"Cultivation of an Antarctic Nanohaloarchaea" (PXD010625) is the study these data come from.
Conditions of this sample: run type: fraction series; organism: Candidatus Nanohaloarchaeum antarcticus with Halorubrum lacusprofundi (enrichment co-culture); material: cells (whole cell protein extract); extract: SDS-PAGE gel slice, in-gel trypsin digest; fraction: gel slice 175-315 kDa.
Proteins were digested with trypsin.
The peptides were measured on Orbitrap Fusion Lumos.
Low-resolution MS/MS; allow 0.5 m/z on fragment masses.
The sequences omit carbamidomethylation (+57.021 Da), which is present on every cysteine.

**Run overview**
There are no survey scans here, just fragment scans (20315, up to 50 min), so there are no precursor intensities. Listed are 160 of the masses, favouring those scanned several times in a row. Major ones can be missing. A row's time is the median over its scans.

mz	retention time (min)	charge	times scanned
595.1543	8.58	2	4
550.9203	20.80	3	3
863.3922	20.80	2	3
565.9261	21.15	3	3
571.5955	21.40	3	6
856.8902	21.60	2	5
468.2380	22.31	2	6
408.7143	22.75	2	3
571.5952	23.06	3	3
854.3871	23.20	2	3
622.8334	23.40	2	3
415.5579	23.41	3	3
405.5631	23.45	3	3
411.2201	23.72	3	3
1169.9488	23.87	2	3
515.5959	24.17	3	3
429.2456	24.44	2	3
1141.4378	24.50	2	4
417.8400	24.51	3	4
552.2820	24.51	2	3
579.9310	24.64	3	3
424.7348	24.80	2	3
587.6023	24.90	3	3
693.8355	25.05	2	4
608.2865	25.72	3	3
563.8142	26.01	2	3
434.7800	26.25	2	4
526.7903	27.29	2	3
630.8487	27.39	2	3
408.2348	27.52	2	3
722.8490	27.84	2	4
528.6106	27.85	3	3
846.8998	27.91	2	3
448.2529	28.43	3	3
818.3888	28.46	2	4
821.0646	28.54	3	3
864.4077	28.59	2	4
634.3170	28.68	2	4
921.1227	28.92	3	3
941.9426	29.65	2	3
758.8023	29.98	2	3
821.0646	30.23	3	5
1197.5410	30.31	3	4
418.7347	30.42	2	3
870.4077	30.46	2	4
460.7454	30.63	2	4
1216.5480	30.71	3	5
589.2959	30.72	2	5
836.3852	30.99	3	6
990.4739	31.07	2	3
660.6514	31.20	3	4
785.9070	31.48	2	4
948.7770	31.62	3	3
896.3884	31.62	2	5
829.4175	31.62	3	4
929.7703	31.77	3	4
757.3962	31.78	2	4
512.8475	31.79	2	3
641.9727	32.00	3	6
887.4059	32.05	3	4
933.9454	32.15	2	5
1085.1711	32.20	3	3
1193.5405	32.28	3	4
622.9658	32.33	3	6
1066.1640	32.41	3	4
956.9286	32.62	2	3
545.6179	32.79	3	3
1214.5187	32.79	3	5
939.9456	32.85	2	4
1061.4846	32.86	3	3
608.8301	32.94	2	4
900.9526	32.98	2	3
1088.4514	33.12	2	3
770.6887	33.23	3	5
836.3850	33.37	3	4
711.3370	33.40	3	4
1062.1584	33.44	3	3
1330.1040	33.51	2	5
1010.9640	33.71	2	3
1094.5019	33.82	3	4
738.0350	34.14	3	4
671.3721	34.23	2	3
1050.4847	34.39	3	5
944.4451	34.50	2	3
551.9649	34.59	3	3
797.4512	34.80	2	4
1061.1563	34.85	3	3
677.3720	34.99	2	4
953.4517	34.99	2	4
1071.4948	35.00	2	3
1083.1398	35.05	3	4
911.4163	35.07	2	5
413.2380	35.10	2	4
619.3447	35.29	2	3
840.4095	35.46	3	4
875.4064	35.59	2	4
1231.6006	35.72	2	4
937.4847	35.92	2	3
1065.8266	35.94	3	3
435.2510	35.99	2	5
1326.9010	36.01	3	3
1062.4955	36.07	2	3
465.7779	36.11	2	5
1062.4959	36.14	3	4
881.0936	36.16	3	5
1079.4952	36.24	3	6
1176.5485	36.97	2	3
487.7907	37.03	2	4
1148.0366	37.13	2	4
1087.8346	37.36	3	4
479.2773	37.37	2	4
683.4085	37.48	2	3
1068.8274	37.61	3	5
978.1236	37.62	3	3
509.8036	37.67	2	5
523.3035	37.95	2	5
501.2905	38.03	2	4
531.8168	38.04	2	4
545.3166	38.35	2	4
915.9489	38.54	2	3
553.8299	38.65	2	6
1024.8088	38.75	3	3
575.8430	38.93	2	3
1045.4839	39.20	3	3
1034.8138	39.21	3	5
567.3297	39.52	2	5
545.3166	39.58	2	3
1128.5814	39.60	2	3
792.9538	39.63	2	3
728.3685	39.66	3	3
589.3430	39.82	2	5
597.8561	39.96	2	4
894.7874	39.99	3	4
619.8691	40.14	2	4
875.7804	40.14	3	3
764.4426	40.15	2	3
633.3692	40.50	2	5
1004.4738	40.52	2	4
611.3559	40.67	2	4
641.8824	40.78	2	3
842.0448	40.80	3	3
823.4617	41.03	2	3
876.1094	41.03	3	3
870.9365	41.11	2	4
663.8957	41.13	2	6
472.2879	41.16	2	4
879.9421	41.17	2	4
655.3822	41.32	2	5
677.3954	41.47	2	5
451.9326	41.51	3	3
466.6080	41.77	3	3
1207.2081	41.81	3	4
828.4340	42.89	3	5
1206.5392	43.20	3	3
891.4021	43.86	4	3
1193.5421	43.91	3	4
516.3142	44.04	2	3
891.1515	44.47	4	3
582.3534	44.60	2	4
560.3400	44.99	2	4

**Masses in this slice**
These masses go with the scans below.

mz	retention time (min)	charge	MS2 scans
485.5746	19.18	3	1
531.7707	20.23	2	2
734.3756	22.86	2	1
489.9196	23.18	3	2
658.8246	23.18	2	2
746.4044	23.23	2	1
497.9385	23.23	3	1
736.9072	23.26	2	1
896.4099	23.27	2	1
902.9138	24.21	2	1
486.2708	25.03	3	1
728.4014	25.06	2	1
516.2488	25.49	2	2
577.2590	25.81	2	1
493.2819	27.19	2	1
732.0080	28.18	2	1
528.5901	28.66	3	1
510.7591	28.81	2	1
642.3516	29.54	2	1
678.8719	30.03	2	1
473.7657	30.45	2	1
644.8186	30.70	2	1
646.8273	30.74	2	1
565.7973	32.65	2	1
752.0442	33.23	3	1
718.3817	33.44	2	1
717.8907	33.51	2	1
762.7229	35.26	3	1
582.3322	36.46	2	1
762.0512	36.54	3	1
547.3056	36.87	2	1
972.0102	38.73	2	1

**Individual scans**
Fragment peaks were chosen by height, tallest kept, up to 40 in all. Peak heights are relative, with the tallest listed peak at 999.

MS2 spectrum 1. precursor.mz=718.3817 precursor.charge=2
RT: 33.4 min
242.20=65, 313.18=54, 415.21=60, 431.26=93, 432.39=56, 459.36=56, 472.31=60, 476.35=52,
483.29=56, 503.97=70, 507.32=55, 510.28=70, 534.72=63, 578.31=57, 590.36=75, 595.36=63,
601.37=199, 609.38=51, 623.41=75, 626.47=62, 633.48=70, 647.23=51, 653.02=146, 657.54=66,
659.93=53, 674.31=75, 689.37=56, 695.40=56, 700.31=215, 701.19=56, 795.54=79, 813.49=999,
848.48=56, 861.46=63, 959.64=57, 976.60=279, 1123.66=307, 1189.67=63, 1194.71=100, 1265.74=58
Call: IGAAFYPDQ[Deamidated]VVVR [confident]
Explained peaks: 472.31 y4 | 601.37 y5 | 813.49 y7 | 976.60 y8 | 1123.66 y9 | 1194.71 y10 | 1265.74 y11 | 633.48 y11(2+) | 242.20 b3 | 313.18 b4 | 623.41 b6 | 795.54 y7-H2O | 959.64 y8-NH3 | 653.02 y12-H2O(2+) | 595.36 a6

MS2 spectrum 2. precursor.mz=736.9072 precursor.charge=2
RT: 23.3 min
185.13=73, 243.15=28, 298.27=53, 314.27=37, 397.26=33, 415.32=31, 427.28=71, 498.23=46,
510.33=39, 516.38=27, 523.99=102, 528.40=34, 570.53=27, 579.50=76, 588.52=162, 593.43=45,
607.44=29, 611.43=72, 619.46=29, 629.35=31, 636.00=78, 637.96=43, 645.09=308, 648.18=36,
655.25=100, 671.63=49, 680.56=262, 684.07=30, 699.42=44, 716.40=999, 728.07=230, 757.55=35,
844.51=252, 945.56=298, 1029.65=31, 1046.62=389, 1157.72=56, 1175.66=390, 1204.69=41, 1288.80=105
Call: IAIETTKPTNTQR [confident]
Explained peaks: 619.46 y5 | 716.40 y6 | 844.51 y7 | 945.56 y8 | 1046.62 y9 | 523.99 y9(2+) | 1175.66 y10 | 588.52 y10(2+) | 1288.80 y11 | 645.09 y11(2+) | 680.56 y12(2+) | 185.13 b2 | 298.27 b3 | 427.28 b4 | 528.40 b5 | 629.35 b6 | 757.55 b7 | 699.42 y6-NH3 | 1029.65 y9-NH3 | 1157.72 y10-H2O | 636.00 y11-H2O(2+) | 510.33 b5-H2O | 611.43 b6-H2O | 728.07 precursor-H2O(2+)

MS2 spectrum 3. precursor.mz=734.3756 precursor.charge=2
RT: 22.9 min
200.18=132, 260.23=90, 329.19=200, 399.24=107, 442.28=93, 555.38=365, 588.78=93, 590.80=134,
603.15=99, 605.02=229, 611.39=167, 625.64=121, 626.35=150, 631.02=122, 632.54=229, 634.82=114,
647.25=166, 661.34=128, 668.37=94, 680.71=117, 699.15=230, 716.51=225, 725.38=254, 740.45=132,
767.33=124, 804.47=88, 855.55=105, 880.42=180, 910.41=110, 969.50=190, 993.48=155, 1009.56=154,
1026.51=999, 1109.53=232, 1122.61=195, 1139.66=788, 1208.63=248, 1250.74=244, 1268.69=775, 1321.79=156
Call: AKELGNDEHDVLK [confident]
Explained peaks: 260.23 y2 | 611.39 y5 | 740.45 y6 | 855.55 y7 | 969.50 y8 | 1026.51 y9 | 1139.66 y10 | 1268.69 y11 | 634.82 y11(2+) | 699.15 y12(2+) | 200.18 b2 | 329.19 b3 | 442.28 b4 | 1109.53 b10 | 555.38 b10(2+) | 1208.63 b11 | 605.02 b11(2+) | 1321.79 b12 | 661.34 b12(2+) | 1009.56 y9-NH3 | 1122.61 y10-NH3 | 1250.74 y11-H2O | 725.38 precursor-H2O(2+)

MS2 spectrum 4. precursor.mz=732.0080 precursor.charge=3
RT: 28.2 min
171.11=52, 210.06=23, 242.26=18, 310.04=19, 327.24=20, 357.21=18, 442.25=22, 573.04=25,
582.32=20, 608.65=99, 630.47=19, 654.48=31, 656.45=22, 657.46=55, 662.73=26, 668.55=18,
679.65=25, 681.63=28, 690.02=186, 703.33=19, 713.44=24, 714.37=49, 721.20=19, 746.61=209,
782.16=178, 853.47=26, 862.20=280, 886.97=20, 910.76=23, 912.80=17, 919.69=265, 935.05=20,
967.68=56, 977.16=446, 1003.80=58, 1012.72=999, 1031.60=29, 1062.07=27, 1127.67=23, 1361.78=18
Call: AVADDCALYACASNRNPGIR [confident]
Explained peaks: 442.25 y4 | 573.04 y10(2+) | 608.65 y11(2+) | 690.02 y12(2+) | 746.61 y13(2+) | 782.16 y14(2+) | 862.20 y15(2+) | 919.69 y16(2+) | 977.16 y17(2+) | 1012.72 y18(2+) | 1062.07 y19(2+) | 171.11 b2 | 357.21 b4 | 703.33 b7 | 327.24 y3-H2O

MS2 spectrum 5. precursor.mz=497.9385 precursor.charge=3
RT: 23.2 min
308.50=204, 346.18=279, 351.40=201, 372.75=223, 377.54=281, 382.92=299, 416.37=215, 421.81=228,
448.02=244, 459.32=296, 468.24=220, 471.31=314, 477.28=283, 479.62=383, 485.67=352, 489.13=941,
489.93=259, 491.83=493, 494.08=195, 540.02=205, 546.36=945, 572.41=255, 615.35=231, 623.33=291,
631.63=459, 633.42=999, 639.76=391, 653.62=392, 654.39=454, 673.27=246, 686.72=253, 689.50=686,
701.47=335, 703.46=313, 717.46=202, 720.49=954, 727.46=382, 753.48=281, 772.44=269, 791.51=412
Call: TQKLTEASSSLAQK [confident]
Explained peaks: 346.18 y3 | 459.32 y4 | 546.36 y5 | 633.42 y6 | 720.49 y7 | 791.51 y8 | 471.31 b4 | 572.41 b5 | 701.47 b6 | 351.40 b6(2+) | 772.44 b7 | 615.35 y6-H2O

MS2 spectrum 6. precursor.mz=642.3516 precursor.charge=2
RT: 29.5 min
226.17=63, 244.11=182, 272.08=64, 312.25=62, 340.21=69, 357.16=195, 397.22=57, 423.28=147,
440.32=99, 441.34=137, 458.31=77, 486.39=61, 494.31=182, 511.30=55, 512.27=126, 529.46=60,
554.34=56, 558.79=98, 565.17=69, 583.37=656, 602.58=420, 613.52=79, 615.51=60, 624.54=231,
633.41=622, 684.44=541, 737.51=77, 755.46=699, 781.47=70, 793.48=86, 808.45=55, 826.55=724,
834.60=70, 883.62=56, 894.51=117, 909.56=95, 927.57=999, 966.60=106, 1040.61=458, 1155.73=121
Call: QDLTAATPTLPR [confident]
Explained peaks: 272.08 y2 | 486.39 y4 | 583.37 y5 | 684.44 y6 | 755.46 y7 | 826.55 y8 | 927.57 y9 | 1040.61 y10 | 1155.73 y11 | 244.11 b2 | 357.16 b3 | 458.31 b4 | 529.46 b5 | 737.51 y7-H2O | 808.45 y8-H2O | 909.56 y9-H2O | 226.17 b2-H2O | 340.21 b3-NH3 | 440.32 b4-H2O | 441.34 b4-NH3 | 511.30 b5-H2O | 512.27 b5-NH3 | 781.47 b8-NH3 | 633.41 precursor-H2O(2+)

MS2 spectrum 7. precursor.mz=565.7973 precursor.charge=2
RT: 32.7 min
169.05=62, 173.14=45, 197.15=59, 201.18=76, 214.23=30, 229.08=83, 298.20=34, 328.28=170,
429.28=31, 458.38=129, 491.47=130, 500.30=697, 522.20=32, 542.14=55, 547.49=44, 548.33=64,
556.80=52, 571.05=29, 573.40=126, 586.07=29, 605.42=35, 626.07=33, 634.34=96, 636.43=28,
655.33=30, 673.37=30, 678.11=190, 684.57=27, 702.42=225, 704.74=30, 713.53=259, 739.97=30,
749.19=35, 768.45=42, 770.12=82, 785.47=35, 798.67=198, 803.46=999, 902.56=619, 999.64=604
Call: MPVTEDLLGR [confident]
Explained peaks: 458.38 y4 | 573.40 y5 | 702.42 y6 | 803.46 y7 | 902.56 y8 | 999.64 y9 | 500.30 y9(2+) | 229.08 b2 | 429.28 b4 | 673.37 b6 | 214.23 y2-H2O | 684.57 y6-H2O | 785.47 y7-H2O | 491.47 y9-H2O(2+) | 655.33 b6-H2O | 768.45 b7-H2O | 201.18 a2 | 328.28 b3 or y3-NH3

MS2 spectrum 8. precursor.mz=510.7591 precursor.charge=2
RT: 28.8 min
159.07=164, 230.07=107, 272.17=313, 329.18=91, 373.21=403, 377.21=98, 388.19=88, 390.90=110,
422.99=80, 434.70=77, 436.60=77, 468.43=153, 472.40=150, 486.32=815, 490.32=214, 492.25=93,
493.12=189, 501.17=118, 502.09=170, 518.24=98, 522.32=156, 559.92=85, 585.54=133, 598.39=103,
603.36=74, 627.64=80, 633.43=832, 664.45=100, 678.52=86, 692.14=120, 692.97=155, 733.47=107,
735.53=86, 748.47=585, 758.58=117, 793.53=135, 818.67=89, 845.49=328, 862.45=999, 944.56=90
Call: SANDFLTPR [confident]
Explained peaks: 272.17 y2 | 373.21 y3 | 486.32 y4 | 633.43 y5 | 748.47 y6 | 862.45 y7 | 159.07 b2 | 388.19 b4 | 518.24 b5-NH3

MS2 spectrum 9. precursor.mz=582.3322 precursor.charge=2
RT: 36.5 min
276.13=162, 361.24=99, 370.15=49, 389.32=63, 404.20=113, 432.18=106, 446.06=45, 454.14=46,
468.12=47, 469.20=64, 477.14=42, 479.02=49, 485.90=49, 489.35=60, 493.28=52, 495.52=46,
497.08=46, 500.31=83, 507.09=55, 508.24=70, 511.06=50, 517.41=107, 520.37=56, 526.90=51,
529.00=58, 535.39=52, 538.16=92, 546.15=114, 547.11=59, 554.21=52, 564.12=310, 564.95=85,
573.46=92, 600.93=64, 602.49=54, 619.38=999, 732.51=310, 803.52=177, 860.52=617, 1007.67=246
Call: GVFGAIPYAIR [confident]
Explained peaks: 619.38 y5 | 732.51 y6 | 803.52 y7 | 860.52 y8 | 1007.67 y9 | 361.24 b4 | 432.18 b5 | 276.13 a3 | 404.20 a5 | 517.41 a6 | 573.46 precursor-H2O(2+)

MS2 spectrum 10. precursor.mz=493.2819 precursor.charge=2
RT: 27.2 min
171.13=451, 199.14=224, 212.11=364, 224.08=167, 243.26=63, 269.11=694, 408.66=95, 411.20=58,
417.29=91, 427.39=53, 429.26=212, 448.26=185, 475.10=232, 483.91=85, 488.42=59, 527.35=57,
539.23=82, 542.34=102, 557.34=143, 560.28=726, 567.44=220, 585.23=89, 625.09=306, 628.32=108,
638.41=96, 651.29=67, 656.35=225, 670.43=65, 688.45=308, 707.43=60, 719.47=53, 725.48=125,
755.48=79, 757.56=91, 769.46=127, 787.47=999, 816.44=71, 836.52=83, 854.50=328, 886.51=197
Call: VVVKPDSEL [confident]
Explained peaks: 560.28 y5 | 688.45 y6 | 787.47 y7 | 886.51 y8 | 199.14 b2 | 638.41 b6 | 725.48 b7 | 854.50 b8 | 243.26 y2-H2O | 542.34 y5-H2O | 670.43 y6-H2O | 769.46 y7-H2O | 707.43 b7-H2O | 836.52 b8-H2O | 171.13 a2

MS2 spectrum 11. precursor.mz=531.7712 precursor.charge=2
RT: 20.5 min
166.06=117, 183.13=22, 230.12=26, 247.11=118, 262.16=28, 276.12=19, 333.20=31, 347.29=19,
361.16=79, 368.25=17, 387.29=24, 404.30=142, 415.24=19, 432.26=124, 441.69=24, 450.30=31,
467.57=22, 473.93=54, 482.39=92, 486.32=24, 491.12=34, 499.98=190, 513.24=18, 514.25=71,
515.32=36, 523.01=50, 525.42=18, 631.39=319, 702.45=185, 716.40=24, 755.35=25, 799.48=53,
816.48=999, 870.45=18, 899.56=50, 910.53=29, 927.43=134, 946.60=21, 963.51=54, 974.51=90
Call: VM[Oxidation]NAVQGATR [confident]
Explained peaks: 276.12 y2 | 347.29 y3 | 404.30 y4 | 631.39 y6 | 702.45 y7 | 816.48 y8 | 963.51 y9 | 482.39 y9(2+) | 247.11 b2 | 361.16 b3 | 432.26 b4 | 716.40 b7 | 387.29 y4-NH3 | 799.48 y8-NH3 | 946.60 y9-NH3 | 230.12 b2-NH3 | 415.24 b4-NH3 | 513.24 b5-H2O | 870.45 b9-H2O | 333.20 a3 | 523.01 precursor-H2O(2+)

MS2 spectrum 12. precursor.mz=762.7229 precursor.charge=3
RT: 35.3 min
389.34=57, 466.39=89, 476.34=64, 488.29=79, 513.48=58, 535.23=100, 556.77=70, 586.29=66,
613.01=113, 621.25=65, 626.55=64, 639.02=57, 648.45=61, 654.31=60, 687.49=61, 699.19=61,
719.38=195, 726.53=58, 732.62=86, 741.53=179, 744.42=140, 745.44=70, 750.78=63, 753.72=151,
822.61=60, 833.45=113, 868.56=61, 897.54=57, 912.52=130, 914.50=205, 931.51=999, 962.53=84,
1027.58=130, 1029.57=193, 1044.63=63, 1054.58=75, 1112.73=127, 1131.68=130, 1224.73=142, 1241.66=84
Call: VAWDKGEQIQSIPDAIGTAMR [confident]
Explained peaks: 535.23 y5 | 648.45 y6 | 719.38 y7 | 931.51 y9 | 466.39 y9(2+) | 1044.63 y10 | 1131.68 y11 | 914.50 b8 | 1027.58 b9 | 1241.66 y12-H2O | 897.54 b8-NH3 | 1224.73 b11-H2O | 613.01 b11-H2O(2+)

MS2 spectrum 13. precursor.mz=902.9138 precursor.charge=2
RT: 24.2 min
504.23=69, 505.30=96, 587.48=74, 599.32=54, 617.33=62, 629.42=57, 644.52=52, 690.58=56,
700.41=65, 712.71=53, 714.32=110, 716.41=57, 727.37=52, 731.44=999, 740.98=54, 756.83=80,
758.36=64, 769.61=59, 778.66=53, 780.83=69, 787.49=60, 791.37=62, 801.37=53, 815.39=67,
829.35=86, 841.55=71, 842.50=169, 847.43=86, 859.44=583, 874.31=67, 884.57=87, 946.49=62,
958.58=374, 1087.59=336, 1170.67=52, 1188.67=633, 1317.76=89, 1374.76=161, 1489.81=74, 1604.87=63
Call: LSDDGETEVQPETGTAR [confident]
Explained peaks: 505.30 y5 | 731.44 y7 | 859.44 y8 | 958.58 y9 | 1087.59 y10 | 1188.67 y11 | 1317.76 y12 | 1374.76 y13 | 1489.81 y14 | 1604.87 y15 | 847.43 b8 | 946.49 b9 | 714.32 y7-NH3 | 841.55 y8-H2O | 842.50 y8-NH3 | 1170.67 y11-H2O | 599.32 b6-H2O | 700.41 b7-H2O | 829.35 b8-H2O

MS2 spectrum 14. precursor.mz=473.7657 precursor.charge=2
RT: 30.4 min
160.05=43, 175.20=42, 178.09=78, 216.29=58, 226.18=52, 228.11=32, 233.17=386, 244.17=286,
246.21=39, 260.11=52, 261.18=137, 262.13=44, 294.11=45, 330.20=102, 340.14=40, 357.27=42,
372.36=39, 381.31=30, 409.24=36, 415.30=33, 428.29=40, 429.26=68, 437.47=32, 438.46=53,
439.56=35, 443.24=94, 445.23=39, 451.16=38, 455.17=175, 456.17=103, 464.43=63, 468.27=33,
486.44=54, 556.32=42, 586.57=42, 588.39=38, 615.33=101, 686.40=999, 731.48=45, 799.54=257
Call: FLAEELPK [confident]
Explained peaks: 244.17 y2 | 357.27 y3 | 486.44 y4 | 615.33 y5 | 686.40 y6 | 799.54 y7 | 261.18 b2 | 226.18 y2-H2O | 468.27 y4-H2O | 443.24 b4-H2O | 233.17 a2

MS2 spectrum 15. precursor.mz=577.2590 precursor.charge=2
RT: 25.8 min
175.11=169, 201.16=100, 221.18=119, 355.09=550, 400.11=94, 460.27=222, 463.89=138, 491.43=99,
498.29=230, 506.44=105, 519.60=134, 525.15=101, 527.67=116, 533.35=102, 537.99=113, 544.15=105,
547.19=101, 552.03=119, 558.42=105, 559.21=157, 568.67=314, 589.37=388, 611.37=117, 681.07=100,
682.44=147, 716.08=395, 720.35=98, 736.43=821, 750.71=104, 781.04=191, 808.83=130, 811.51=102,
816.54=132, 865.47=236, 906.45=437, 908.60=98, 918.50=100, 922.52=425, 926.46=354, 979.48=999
Call: SSGGEFEDVAR [confident]
Explained peaks: 460.27 y4 | 589.37 y5 | 736.43 y6 | 865.47 y7 | 922.52 y8 | 979.48 y9 | 400.11 b5-H2O | 547.19 b6-H2O | 175.11 b2 or y1 | 568.67 precursor-H2O(2+)

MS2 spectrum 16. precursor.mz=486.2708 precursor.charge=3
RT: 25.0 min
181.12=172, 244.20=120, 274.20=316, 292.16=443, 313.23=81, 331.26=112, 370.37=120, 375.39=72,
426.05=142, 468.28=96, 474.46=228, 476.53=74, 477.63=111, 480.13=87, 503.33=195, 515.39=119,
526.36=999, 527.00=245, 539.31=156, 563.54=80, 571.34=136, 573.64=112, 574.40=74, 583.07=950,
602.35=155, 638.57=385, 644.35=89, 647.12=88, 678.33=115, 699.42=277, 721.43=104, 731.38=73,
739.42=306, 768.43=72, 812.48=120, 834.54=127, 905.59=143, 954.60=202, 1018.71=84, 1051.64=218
Call: YQLPSKHVGDIAK with an M+1 precursor [confident]
Explained peaks: 331.26 y3 | 503.33 y5 | 602.35 y6 | 739.42 y7 | 370.37 y7(2+) | 954.60 y9 | 1051.64 y10 | 526.36 y10(2+) | 583.07 y11(2+) | 647.12 y12(2+) | 292.16 b2 | 563.54 b10(2+) | 721.43 y7-H2O | 274.20 b2-H2O | 571.34 b5-H2O | 699.42 b6-H2O | 468.28 b8-H2O(2+) | 477.63 b8(2+) or y9(2+) | 480.13 precursor-H2O(3+)

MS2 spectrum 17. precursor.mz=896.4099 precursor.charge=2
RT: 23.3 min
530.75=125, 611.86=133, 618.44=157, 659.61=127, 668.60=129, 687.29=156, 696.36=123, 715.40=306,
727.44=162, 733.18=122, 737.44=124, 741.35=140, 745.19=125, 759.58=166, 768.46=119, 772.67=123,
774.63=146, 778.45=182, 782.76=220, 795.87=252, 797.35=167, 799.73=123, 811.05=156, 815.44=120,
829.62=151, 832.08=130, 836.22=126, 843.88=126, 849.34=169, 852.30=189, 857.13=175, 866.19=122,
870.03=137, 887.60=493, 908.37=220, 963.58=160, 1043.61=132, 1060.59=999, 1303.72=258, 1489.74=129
Call: SNTGEGGEPPERFGTEK [probable]
Explained peaks: 737.44 y6 | 963.58 y8 | 1060.59 y9 | 530.75 y9(2+) | 1303.72 y12 | 1489.74 y14 | 795.87 y15(2+) | 1043.61 y9-NH3 | 715.40 b8-NH3 | 908.37 b10-H2O | 887.60 precursor-H2O(2+)

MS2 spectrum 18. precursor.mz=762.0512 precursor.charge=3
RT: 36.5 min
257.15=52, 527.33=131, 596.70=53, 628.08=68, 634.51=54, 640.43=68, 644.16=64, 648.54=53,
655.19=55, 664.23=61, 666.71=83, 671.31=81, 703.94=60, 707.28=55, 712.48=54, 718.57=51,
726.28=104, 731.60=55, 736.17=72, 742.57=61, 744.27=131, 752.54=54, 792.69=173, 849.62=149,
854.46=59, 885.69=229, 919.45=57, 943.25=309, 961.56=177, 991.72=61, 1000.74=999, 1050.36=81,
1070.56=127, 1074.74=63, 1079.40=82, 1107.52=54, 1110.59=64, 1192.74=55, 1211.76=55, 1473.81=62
Call: AGGVDDADLETLRSELDVGVPR [probable]
Explained peaks: 527.33 y5 | 671.31 y12(2+) | 736.17 y13(2+) | 792.69 y14(2+) | 849.62 y15(2+) | 885.69 y16(2+) | 1000.74 y18(2+) | 1050.36 y19(2+) | 1107.52 y21(2+) | 1110.59 y10-NH3 | 991.72 y18-H2O(2+) | 648.54 b13-H2O(2+) | 257.15 a4 | 943.25 y17(2+) or b10

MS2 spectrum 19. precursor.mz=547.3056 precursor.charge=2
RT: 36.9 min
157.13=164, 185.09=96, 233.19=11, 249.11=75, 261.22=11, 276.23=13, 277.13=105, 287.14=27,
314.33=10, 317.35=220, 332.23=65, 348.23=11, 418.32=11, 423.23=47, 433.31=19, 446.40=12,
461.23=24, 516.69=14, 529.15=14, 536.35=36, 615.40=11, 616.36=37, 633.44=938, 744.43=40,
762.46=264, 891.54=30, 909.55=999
Call: AIFEPLFTR [confident]
Explained peaks: 276.23 y2 | 423.23 y3 | 536.35 y4 | 633.44 y5 | 317.35 y5(2+) | 762.46 y6 | 909.55 y7 | 185.09 b2 | 332.23 b3 | 461.23 b4 | 615.40 y5-H2O | 616.36 y5-NH3 | 744.43 y6-H2O | 157.13 a2 or y1-H2O

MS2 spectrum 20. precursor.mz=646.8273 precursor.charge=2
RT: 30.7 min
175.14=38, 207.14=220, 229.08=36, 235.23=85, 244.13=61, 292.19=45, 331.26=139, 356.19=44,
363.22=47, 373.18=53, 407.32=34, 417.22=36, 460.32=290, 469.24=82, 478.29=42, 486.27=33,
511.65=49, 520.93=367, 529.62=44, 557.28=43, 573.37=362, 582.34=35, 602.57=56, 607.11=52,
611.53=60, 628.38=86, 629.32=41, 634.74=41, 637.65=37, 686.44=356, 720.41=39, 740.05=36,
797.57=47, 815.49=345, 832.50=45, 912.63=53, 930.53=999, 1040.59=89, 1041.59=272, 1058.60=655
Call: AYQDELIEGVR [confident]
Explained peaks: 175.14 y1 | 331.26 y3 | 460.32 y4 | 573.37 y5 | 686.44 y6 | 815.49 y7 | 930.53 y8 | 1058.60 y9 | 611.53 y10(2+) | 235.23 b2 | 363.22 b3 | 478.29 b4 | 720.41 b6 | 797.57 y7-H2O | 912.63 y8-H2O | 1040.59 y9-H2O | 1041.59 y9-NH3 | 520.93 y9-H2O(2+) | 207.14 a2

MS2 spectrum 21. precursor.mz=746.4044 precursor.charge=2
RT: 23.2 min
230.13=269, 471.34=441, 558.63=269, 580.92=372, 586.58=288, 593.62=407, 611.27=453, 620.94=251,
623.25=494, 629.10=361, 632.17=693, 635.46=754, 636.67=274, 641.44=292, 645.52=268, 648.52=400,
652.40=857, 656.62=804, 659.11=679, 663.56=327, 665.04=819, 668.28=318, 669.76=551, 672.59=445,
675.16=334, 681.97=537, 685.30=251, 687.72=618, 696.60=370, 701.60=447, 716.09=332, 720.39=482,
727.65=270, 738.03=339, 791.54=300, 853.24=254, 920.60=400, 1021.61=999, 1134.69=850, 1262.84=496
The same neutral mass as scan 5, at another charge and at about the same time. Shared peaks include that scan's b4, b6, y7 and y8.
Call: TQKLTEASSSLAQK [probable]
Explained peaks: 720.39 y7 | 791.54 y8 | 920.60 y9 | 1021.61 y10 | 1134.69 y11 | 1262.84 y12 | 632.17 y12(2+) | 230.13 b2 | 471.34 b4 | 701.60 b6

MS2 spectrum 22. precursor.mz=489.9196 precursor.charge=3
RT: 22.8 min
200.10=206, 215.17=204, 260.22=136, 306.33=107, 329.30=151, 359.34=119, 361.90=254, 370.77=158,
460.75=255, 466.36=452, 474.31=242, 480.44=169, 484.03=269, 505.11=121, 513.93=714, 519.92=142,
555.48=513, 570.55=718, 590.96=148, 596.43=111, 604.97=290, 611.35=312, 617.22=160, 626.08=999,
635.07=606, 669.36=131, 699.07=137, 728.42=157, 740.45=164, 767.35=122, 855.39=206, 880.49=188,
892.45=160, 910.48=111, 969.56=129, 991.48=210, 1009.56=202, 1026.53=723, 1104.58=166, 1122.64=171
Same neutral mass as scan 3, at another charge and at about the same time. Recurring here: scan 3's y2, y5, y6, y7, y8, y9, y11(2+) and y12(2+).
Call: AKELGNDEHDVLK [confident]
Explained peaks: 260.22 y2 | 359.34 y3 | 474.31 y4 | 611.35 y5 | 306.33 y5(2+) | 740.45 y6 | 855.39 y7 | 969.56 y8 | 1026.53 y9 | 513.93 y9(2+) | 570.55 y10(2+) | 635.07 y11(2+) | 699.07 y12(2+) | 466.36 y12(3+) | 200.10 b2 | 329.30 b3 | 728.42 b7 | 555.48 b10(2+) | 604.97 b11(2+) | 361.90 y6-H2O(2+) | 370.77 y6(2+) or b10(3+) | 484.03 precursor-H2O(3+)

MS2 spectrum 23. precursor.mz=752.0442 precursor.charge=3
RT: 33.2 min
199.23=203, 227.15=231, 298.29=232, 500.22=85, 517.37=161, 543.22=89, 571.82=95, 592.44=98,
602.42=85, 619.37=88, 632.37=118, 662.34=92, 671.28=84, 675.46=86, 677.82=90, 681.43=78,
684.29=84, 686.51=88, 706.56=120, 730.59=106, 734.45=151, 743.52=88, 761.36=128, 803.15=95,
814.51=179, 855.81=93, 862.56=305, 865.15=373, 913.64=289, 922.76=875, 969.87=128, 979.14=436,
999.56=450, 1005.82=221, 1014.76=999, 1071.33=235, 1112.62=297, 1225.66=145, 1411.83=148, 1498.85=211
Call: ILAIDTESGELLHTEDVNER [confident]
Explained peaks: 517.37 y4 | 632.37 y5 | 761.36 y6 | 862.56 y7 | 999.56 y8 | 1112.62 y9 | 1225.66 y10 | 677.82 y11(2+) | 1411.83 y12 | 706.56 y12(2+) | 1498.85 y13 | 814.51 y14(2+) | 865.15 y15(2+) | 922.76 y16(2+) | 979.14 y17(2+) | 1014.76 y18(2+) | 1071.33 y19(2+) | 227.15 b2 | 298.29 b3 | 571.82 b11(2+) | 913.64 y16-H2O(2+) | 619.37 b12-H2O(2+) | 803.15 b15-H2O(2+) | 199.23 a2

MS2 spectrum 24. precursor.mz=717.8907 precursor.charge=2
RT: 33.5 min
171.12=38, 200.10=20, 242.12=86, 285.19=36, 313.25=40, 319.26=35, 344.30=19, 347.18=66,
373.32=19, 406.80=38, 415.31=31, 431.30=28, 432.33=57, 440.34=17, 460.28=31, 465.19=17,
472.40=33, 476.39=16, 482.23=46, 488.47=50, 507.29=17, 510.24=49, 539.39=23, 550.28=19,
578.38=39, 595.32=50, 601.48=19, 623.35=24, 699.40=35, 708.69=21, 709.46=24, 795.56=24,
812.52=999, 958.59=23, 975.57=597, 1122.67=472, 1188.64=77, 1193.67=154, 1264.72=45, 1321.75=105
Relative to scan 1, the neutral mass is about 0.98 Da lighter. Shared peaks include scan 1's b3, b4, b6 and y4.
Call: IGAAFYPDQVVVR [confident]
Explained peaks: 373.32 y3 | 472.40 y4 | 812.52 y7 | 406.80 y7(2+) | 975.57 y8 | 488.47 y8(2+) | 1122.67 y9 | 1193.67 y10 | 1264.72 y11 | 1321.75 y12 | 171.12 b2 | 242.12 b3 | 313.25 b4 | 460.28 b5 | 623.35 b6 | 795.56 y7-NH3 | 958.59 y8-NH3 | 285.19 a4 | 432.33 a5 | 595.32 a6

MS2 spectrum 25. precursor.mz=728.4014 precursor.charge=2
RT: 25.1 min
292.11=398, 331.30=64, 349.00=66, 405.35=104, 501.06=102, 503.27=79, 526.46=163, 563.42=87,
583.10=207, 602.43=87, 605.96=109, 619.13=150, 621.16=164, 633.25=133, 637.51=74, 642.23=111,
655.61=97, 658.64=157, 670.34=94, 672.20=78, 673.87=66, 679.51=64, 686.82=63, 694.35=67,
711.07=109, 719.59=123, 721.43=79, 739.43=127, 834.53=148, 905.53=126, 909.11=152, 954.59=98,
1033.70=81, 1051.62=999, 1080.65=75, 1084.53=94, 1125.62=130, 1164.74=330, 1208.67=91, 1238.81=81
Call: YQLPSKHVGDIAK [confident]
Explained peaks: 331.30 y3 | 503.27 y5 | 602.43 y6 | 739.43 y7 | 954.59 y9 | 1051.62 y10 | 526.46 y10(2+) | 1164.74 y11 | 583.10 y11(2+) | 292.11 b2 | 405.35 b3 | 1125.62 b10 | 563.42 b10(2+) | 1238.81 b11 | 655.61 b12(2+) | 721.43 y7-H2O | 1033.70 y10-H2O | 719.59 precursor-H2O(2+)

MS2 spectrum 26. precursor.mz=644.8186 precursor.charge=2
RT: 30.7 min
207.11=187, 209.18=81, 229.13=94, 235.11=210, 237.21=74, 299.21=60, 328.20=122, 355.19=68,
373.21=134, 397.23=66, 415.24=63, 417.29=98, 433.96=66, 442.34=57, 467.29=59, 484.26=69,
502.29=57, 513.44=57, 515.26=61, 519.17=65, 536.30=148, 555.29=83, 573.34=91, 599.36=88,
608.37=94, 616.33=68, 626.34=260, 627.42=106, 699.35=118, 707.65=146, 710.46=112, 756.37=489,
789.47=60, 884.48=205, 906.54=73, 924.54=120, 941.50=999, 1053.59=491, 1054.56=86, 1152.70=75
Call: SFIGQGYYPTR [confident]
Explained peaks: 373.21 y3 | 536.30 y4 | 699.35 y5 | 756.37 y6 | 884.48 y7 | 941.50 y8 | 1054.56 y9 | 235.11 b2 | 355.19 y3-H2O | 515.26 b5-H2O | 573.34 b6-NH3 | 207.11 a2

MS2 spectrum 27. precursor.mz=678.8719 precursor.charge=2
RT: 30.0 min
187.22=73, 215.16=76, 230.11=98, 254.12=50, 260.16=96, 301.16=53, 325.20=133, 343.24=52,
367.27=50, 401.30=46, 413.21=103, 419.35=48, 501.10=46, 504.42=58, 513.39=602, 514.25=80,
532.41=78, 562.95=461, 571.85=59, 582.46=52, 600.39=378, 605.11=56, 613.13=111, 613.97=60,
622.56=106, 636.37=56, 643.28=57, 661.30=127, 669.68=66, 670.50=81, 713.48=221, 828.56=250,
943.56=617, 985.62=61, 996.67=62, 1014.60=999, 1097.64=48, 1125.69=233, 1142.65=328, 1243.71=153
Call: no peptide assigned

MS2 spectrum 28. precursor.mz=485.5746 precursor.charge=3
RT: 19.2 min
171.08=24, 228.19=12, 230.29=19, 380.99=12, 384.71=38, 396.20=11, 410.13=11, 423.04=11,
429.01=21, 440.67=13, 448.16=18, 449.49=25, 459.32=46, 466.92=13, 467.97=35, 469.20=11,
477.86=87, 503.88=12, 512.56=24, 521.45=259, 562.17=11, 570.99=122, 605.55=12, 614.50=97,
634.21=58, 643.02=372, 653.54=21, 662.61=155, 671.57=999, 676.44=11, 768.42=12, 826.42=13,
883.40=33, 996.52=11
Call: LGGSVSGEHGDGRAR [confident]
Explained peaks: 459.32 y4 | 768.42 y7 | 384.71 y7(2+) | 449.49 y8(2+) | 477.86 y9(2+) | 521.45 y10(2+) | 570.99 y11(2+) | 614.50 y12(2+) | 643.02 y13(2+) | 429.01 y13(3+) | 671.57 y14(2+) | 171.08 b2 | 512.56 y10-H2O(2+) | 662.61 y14-H2O(2+)

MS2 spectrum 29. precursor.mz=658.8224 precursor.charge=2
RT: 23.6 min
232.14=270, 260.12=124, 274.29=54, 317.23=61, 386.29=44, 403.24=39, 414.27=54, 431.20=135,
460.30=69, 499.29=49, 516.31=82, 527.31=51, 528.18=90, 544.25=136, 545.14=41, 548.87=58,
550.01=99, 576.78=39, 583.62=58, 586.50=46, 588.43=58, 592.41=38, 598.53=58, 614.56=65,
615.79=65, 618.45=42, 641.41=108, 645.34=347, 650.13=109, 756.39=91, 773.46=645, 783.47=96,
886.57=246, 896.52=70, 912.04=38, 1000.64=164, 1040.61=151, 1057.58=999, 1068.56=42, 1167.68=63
Call: CVGNIQGQGEVR [confident]
Explained peaks: 274.29 y2 | 460.30 y4 | 588.43 y5 | 645.34 y6 | 773.46 y7 | 886.57 y8 | 1000.64 y9 | 1057.58 y10 | 260.12 b2 | 317.23 b3 | 431.20 b4 | 544.25 b5 | 386.29 y3-NH3 | 756.39 y7-NH3 | 1040.61 y10-NH3 | 414.27 b4-NH3 | 527.31 b5-NH3 | 896.52 b9-H2O | 232.14 a2 | 516.31 a5 | 650.13 precursor-H2O(2+) | 545.14 b5 M+1

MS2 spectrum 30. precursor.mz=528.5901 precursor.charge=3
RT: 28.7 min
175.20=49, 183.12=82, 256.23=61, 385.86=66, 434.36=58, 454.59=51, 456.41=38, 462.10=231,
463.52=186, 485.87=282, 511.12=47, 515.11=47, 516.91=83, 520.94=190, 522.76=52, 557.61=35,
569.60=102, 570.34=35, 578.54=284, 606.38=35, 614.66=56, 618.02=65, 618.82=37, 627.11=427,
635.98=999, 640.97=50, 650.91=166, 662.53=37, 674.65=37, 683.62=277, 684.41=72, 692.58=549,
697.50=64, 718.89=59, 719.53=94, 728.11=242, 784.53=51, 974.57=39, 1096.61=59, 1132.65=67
Call: [Acetyl]-SALDDDGYRAFRR [confident]
Explained peaks: 175.20 y1 | 463.52 y7(2+) | 520.94 y8(2+) | 578.54 y9(2+) | 635.98 y10(2+) | 692.58 y11(2+) | 462.10 y11(3+) | 728.11 y12(2+) | 485.87 y12(3+) | 627.11 b11(2+) | 683.62 y11-H2O(2+) | 718.89 y12-H2O(2+) | 183.12 b2-H2O | 569.60 y9-H2O(2+) or y9-NH3(2+) | 522.76 precursor-H2O(3+)

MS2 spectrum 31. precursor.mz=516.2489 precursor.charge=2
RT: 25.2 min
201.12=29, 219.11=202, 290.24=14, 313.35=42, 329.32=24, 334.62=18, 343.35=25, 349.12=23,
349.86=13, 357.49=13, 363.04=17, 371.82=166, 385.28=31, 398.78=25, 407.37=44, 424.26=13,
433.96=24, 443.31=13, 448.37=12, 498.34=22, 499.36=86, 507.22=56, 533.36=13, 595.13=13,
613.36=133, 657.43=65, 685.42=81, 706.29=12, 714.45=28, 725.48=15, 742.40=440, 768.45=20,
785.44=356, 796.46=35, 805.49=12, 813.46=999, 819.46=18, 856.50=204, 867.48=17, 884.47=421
Call: RVENWGAAE [confident]
Explained peaks: 219.11 y2 | 290.24 y3 | 385.28 b3 | 499.36 b4 | 685.42 b5 | 343.35 b5(2+) | 742.40 b6 | 371.82 b6(2+) | 813.46 b7 | 407.37 b7(2+) | 884.47 b8 | 201.12 y2-H2O | 329.32 y4-H2O | 796.46 b7-NH3 | 657.43 a5 | 714.45 a6 | 785.44 a7 | 856.50 a8 | 507.22 precursor-H2O(2+)

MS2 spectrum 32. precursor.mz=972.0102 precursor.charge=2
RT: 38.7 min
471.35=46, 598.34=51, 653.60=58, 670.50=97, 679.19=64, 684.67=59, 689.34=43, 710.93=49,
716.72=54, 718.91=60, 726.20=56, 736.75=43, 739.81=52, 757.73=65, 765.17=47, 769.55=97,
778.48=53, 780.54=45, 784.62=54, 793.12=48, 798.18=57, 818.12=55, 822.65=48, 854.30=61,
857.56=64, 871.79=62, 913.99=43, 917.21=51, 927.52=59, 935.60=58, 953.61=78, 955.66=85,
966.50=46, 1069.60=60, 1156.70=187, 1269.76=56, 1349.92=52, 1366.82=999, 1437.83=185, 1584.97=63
Call: LGSTFAPLSNWVAQAGPAR [confident]
Explained peaks: 471.35 y5 | 670.50 y7 | 955.66 y9 | 1069.60 y10 | 1156.70 y11 | 1269.76 y12 | 1366.82 y13 | 1437.83 y14 | 1584.97 y15 | 793.12 y15(2+) | 857.56 b9-NH3 | 769.55 y8 or b8-H2O

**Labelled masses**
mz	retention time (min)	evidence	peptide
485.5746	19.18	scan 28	LGGSVSGEHGDGRAR
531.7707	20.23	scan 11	VM[Oxidation]NAVQGATR
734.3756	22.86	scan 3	AKELGNDEHDVLK
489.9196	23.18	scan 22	AKELGNDEHDVLK
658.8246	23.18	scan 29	CVGNIQGQGEVR
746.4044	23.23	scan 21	TQKLTEASSSLAQK
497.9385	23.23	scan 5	TQKLTEASSSLAQK
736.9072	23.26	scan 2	IAIETTKPTNTQR
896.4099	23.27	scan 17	SNTGEGGEPPERFGTEK
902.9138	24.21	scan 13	LSDDGETEVQPETGTAR
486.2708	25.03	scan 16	YQLPSKHVGDIAK with an M+1 precursor
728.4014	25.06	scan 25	YQLPSKHVGDIAK
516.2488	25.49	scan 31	RVENWGAAE
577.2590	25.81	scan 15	SSGGEFEDVAR
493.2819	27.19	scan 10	VVVKPDSEL
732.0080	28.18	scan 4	AVADDCALYACASNRNPGIR
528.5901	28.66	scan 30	[Acetyl]-SALDDDGYRAFRR
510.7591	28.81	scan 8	SANDFLTPR
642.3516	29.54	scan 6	QDLTAATPTLPR
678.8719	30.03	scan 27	unassigned
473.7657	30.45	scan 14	FLAEELPK
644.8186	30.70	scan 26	SFIGQGYYPTR
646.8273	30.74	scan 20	AYQDELIEGVR
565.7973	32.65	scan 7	MPVTEDLLGR
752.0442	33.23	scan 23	ILAIDTESGELLHTEDVNER
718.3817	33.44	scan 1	IGAAFYPDQ[Deamidated]VVVR
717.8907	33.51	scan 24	IGAAFYPDQVVVR
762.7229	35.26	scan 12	VAWDKGEQIQSIPDAIGTAMR
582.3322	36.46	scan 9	GVFGAIPYAIR
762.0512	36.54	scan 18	AGGVDDADLETLRSELDVGVPR
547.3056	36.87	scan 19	AIFEPLFTR
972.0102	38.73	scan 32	LGSTFAPLSNWVAQAGPAR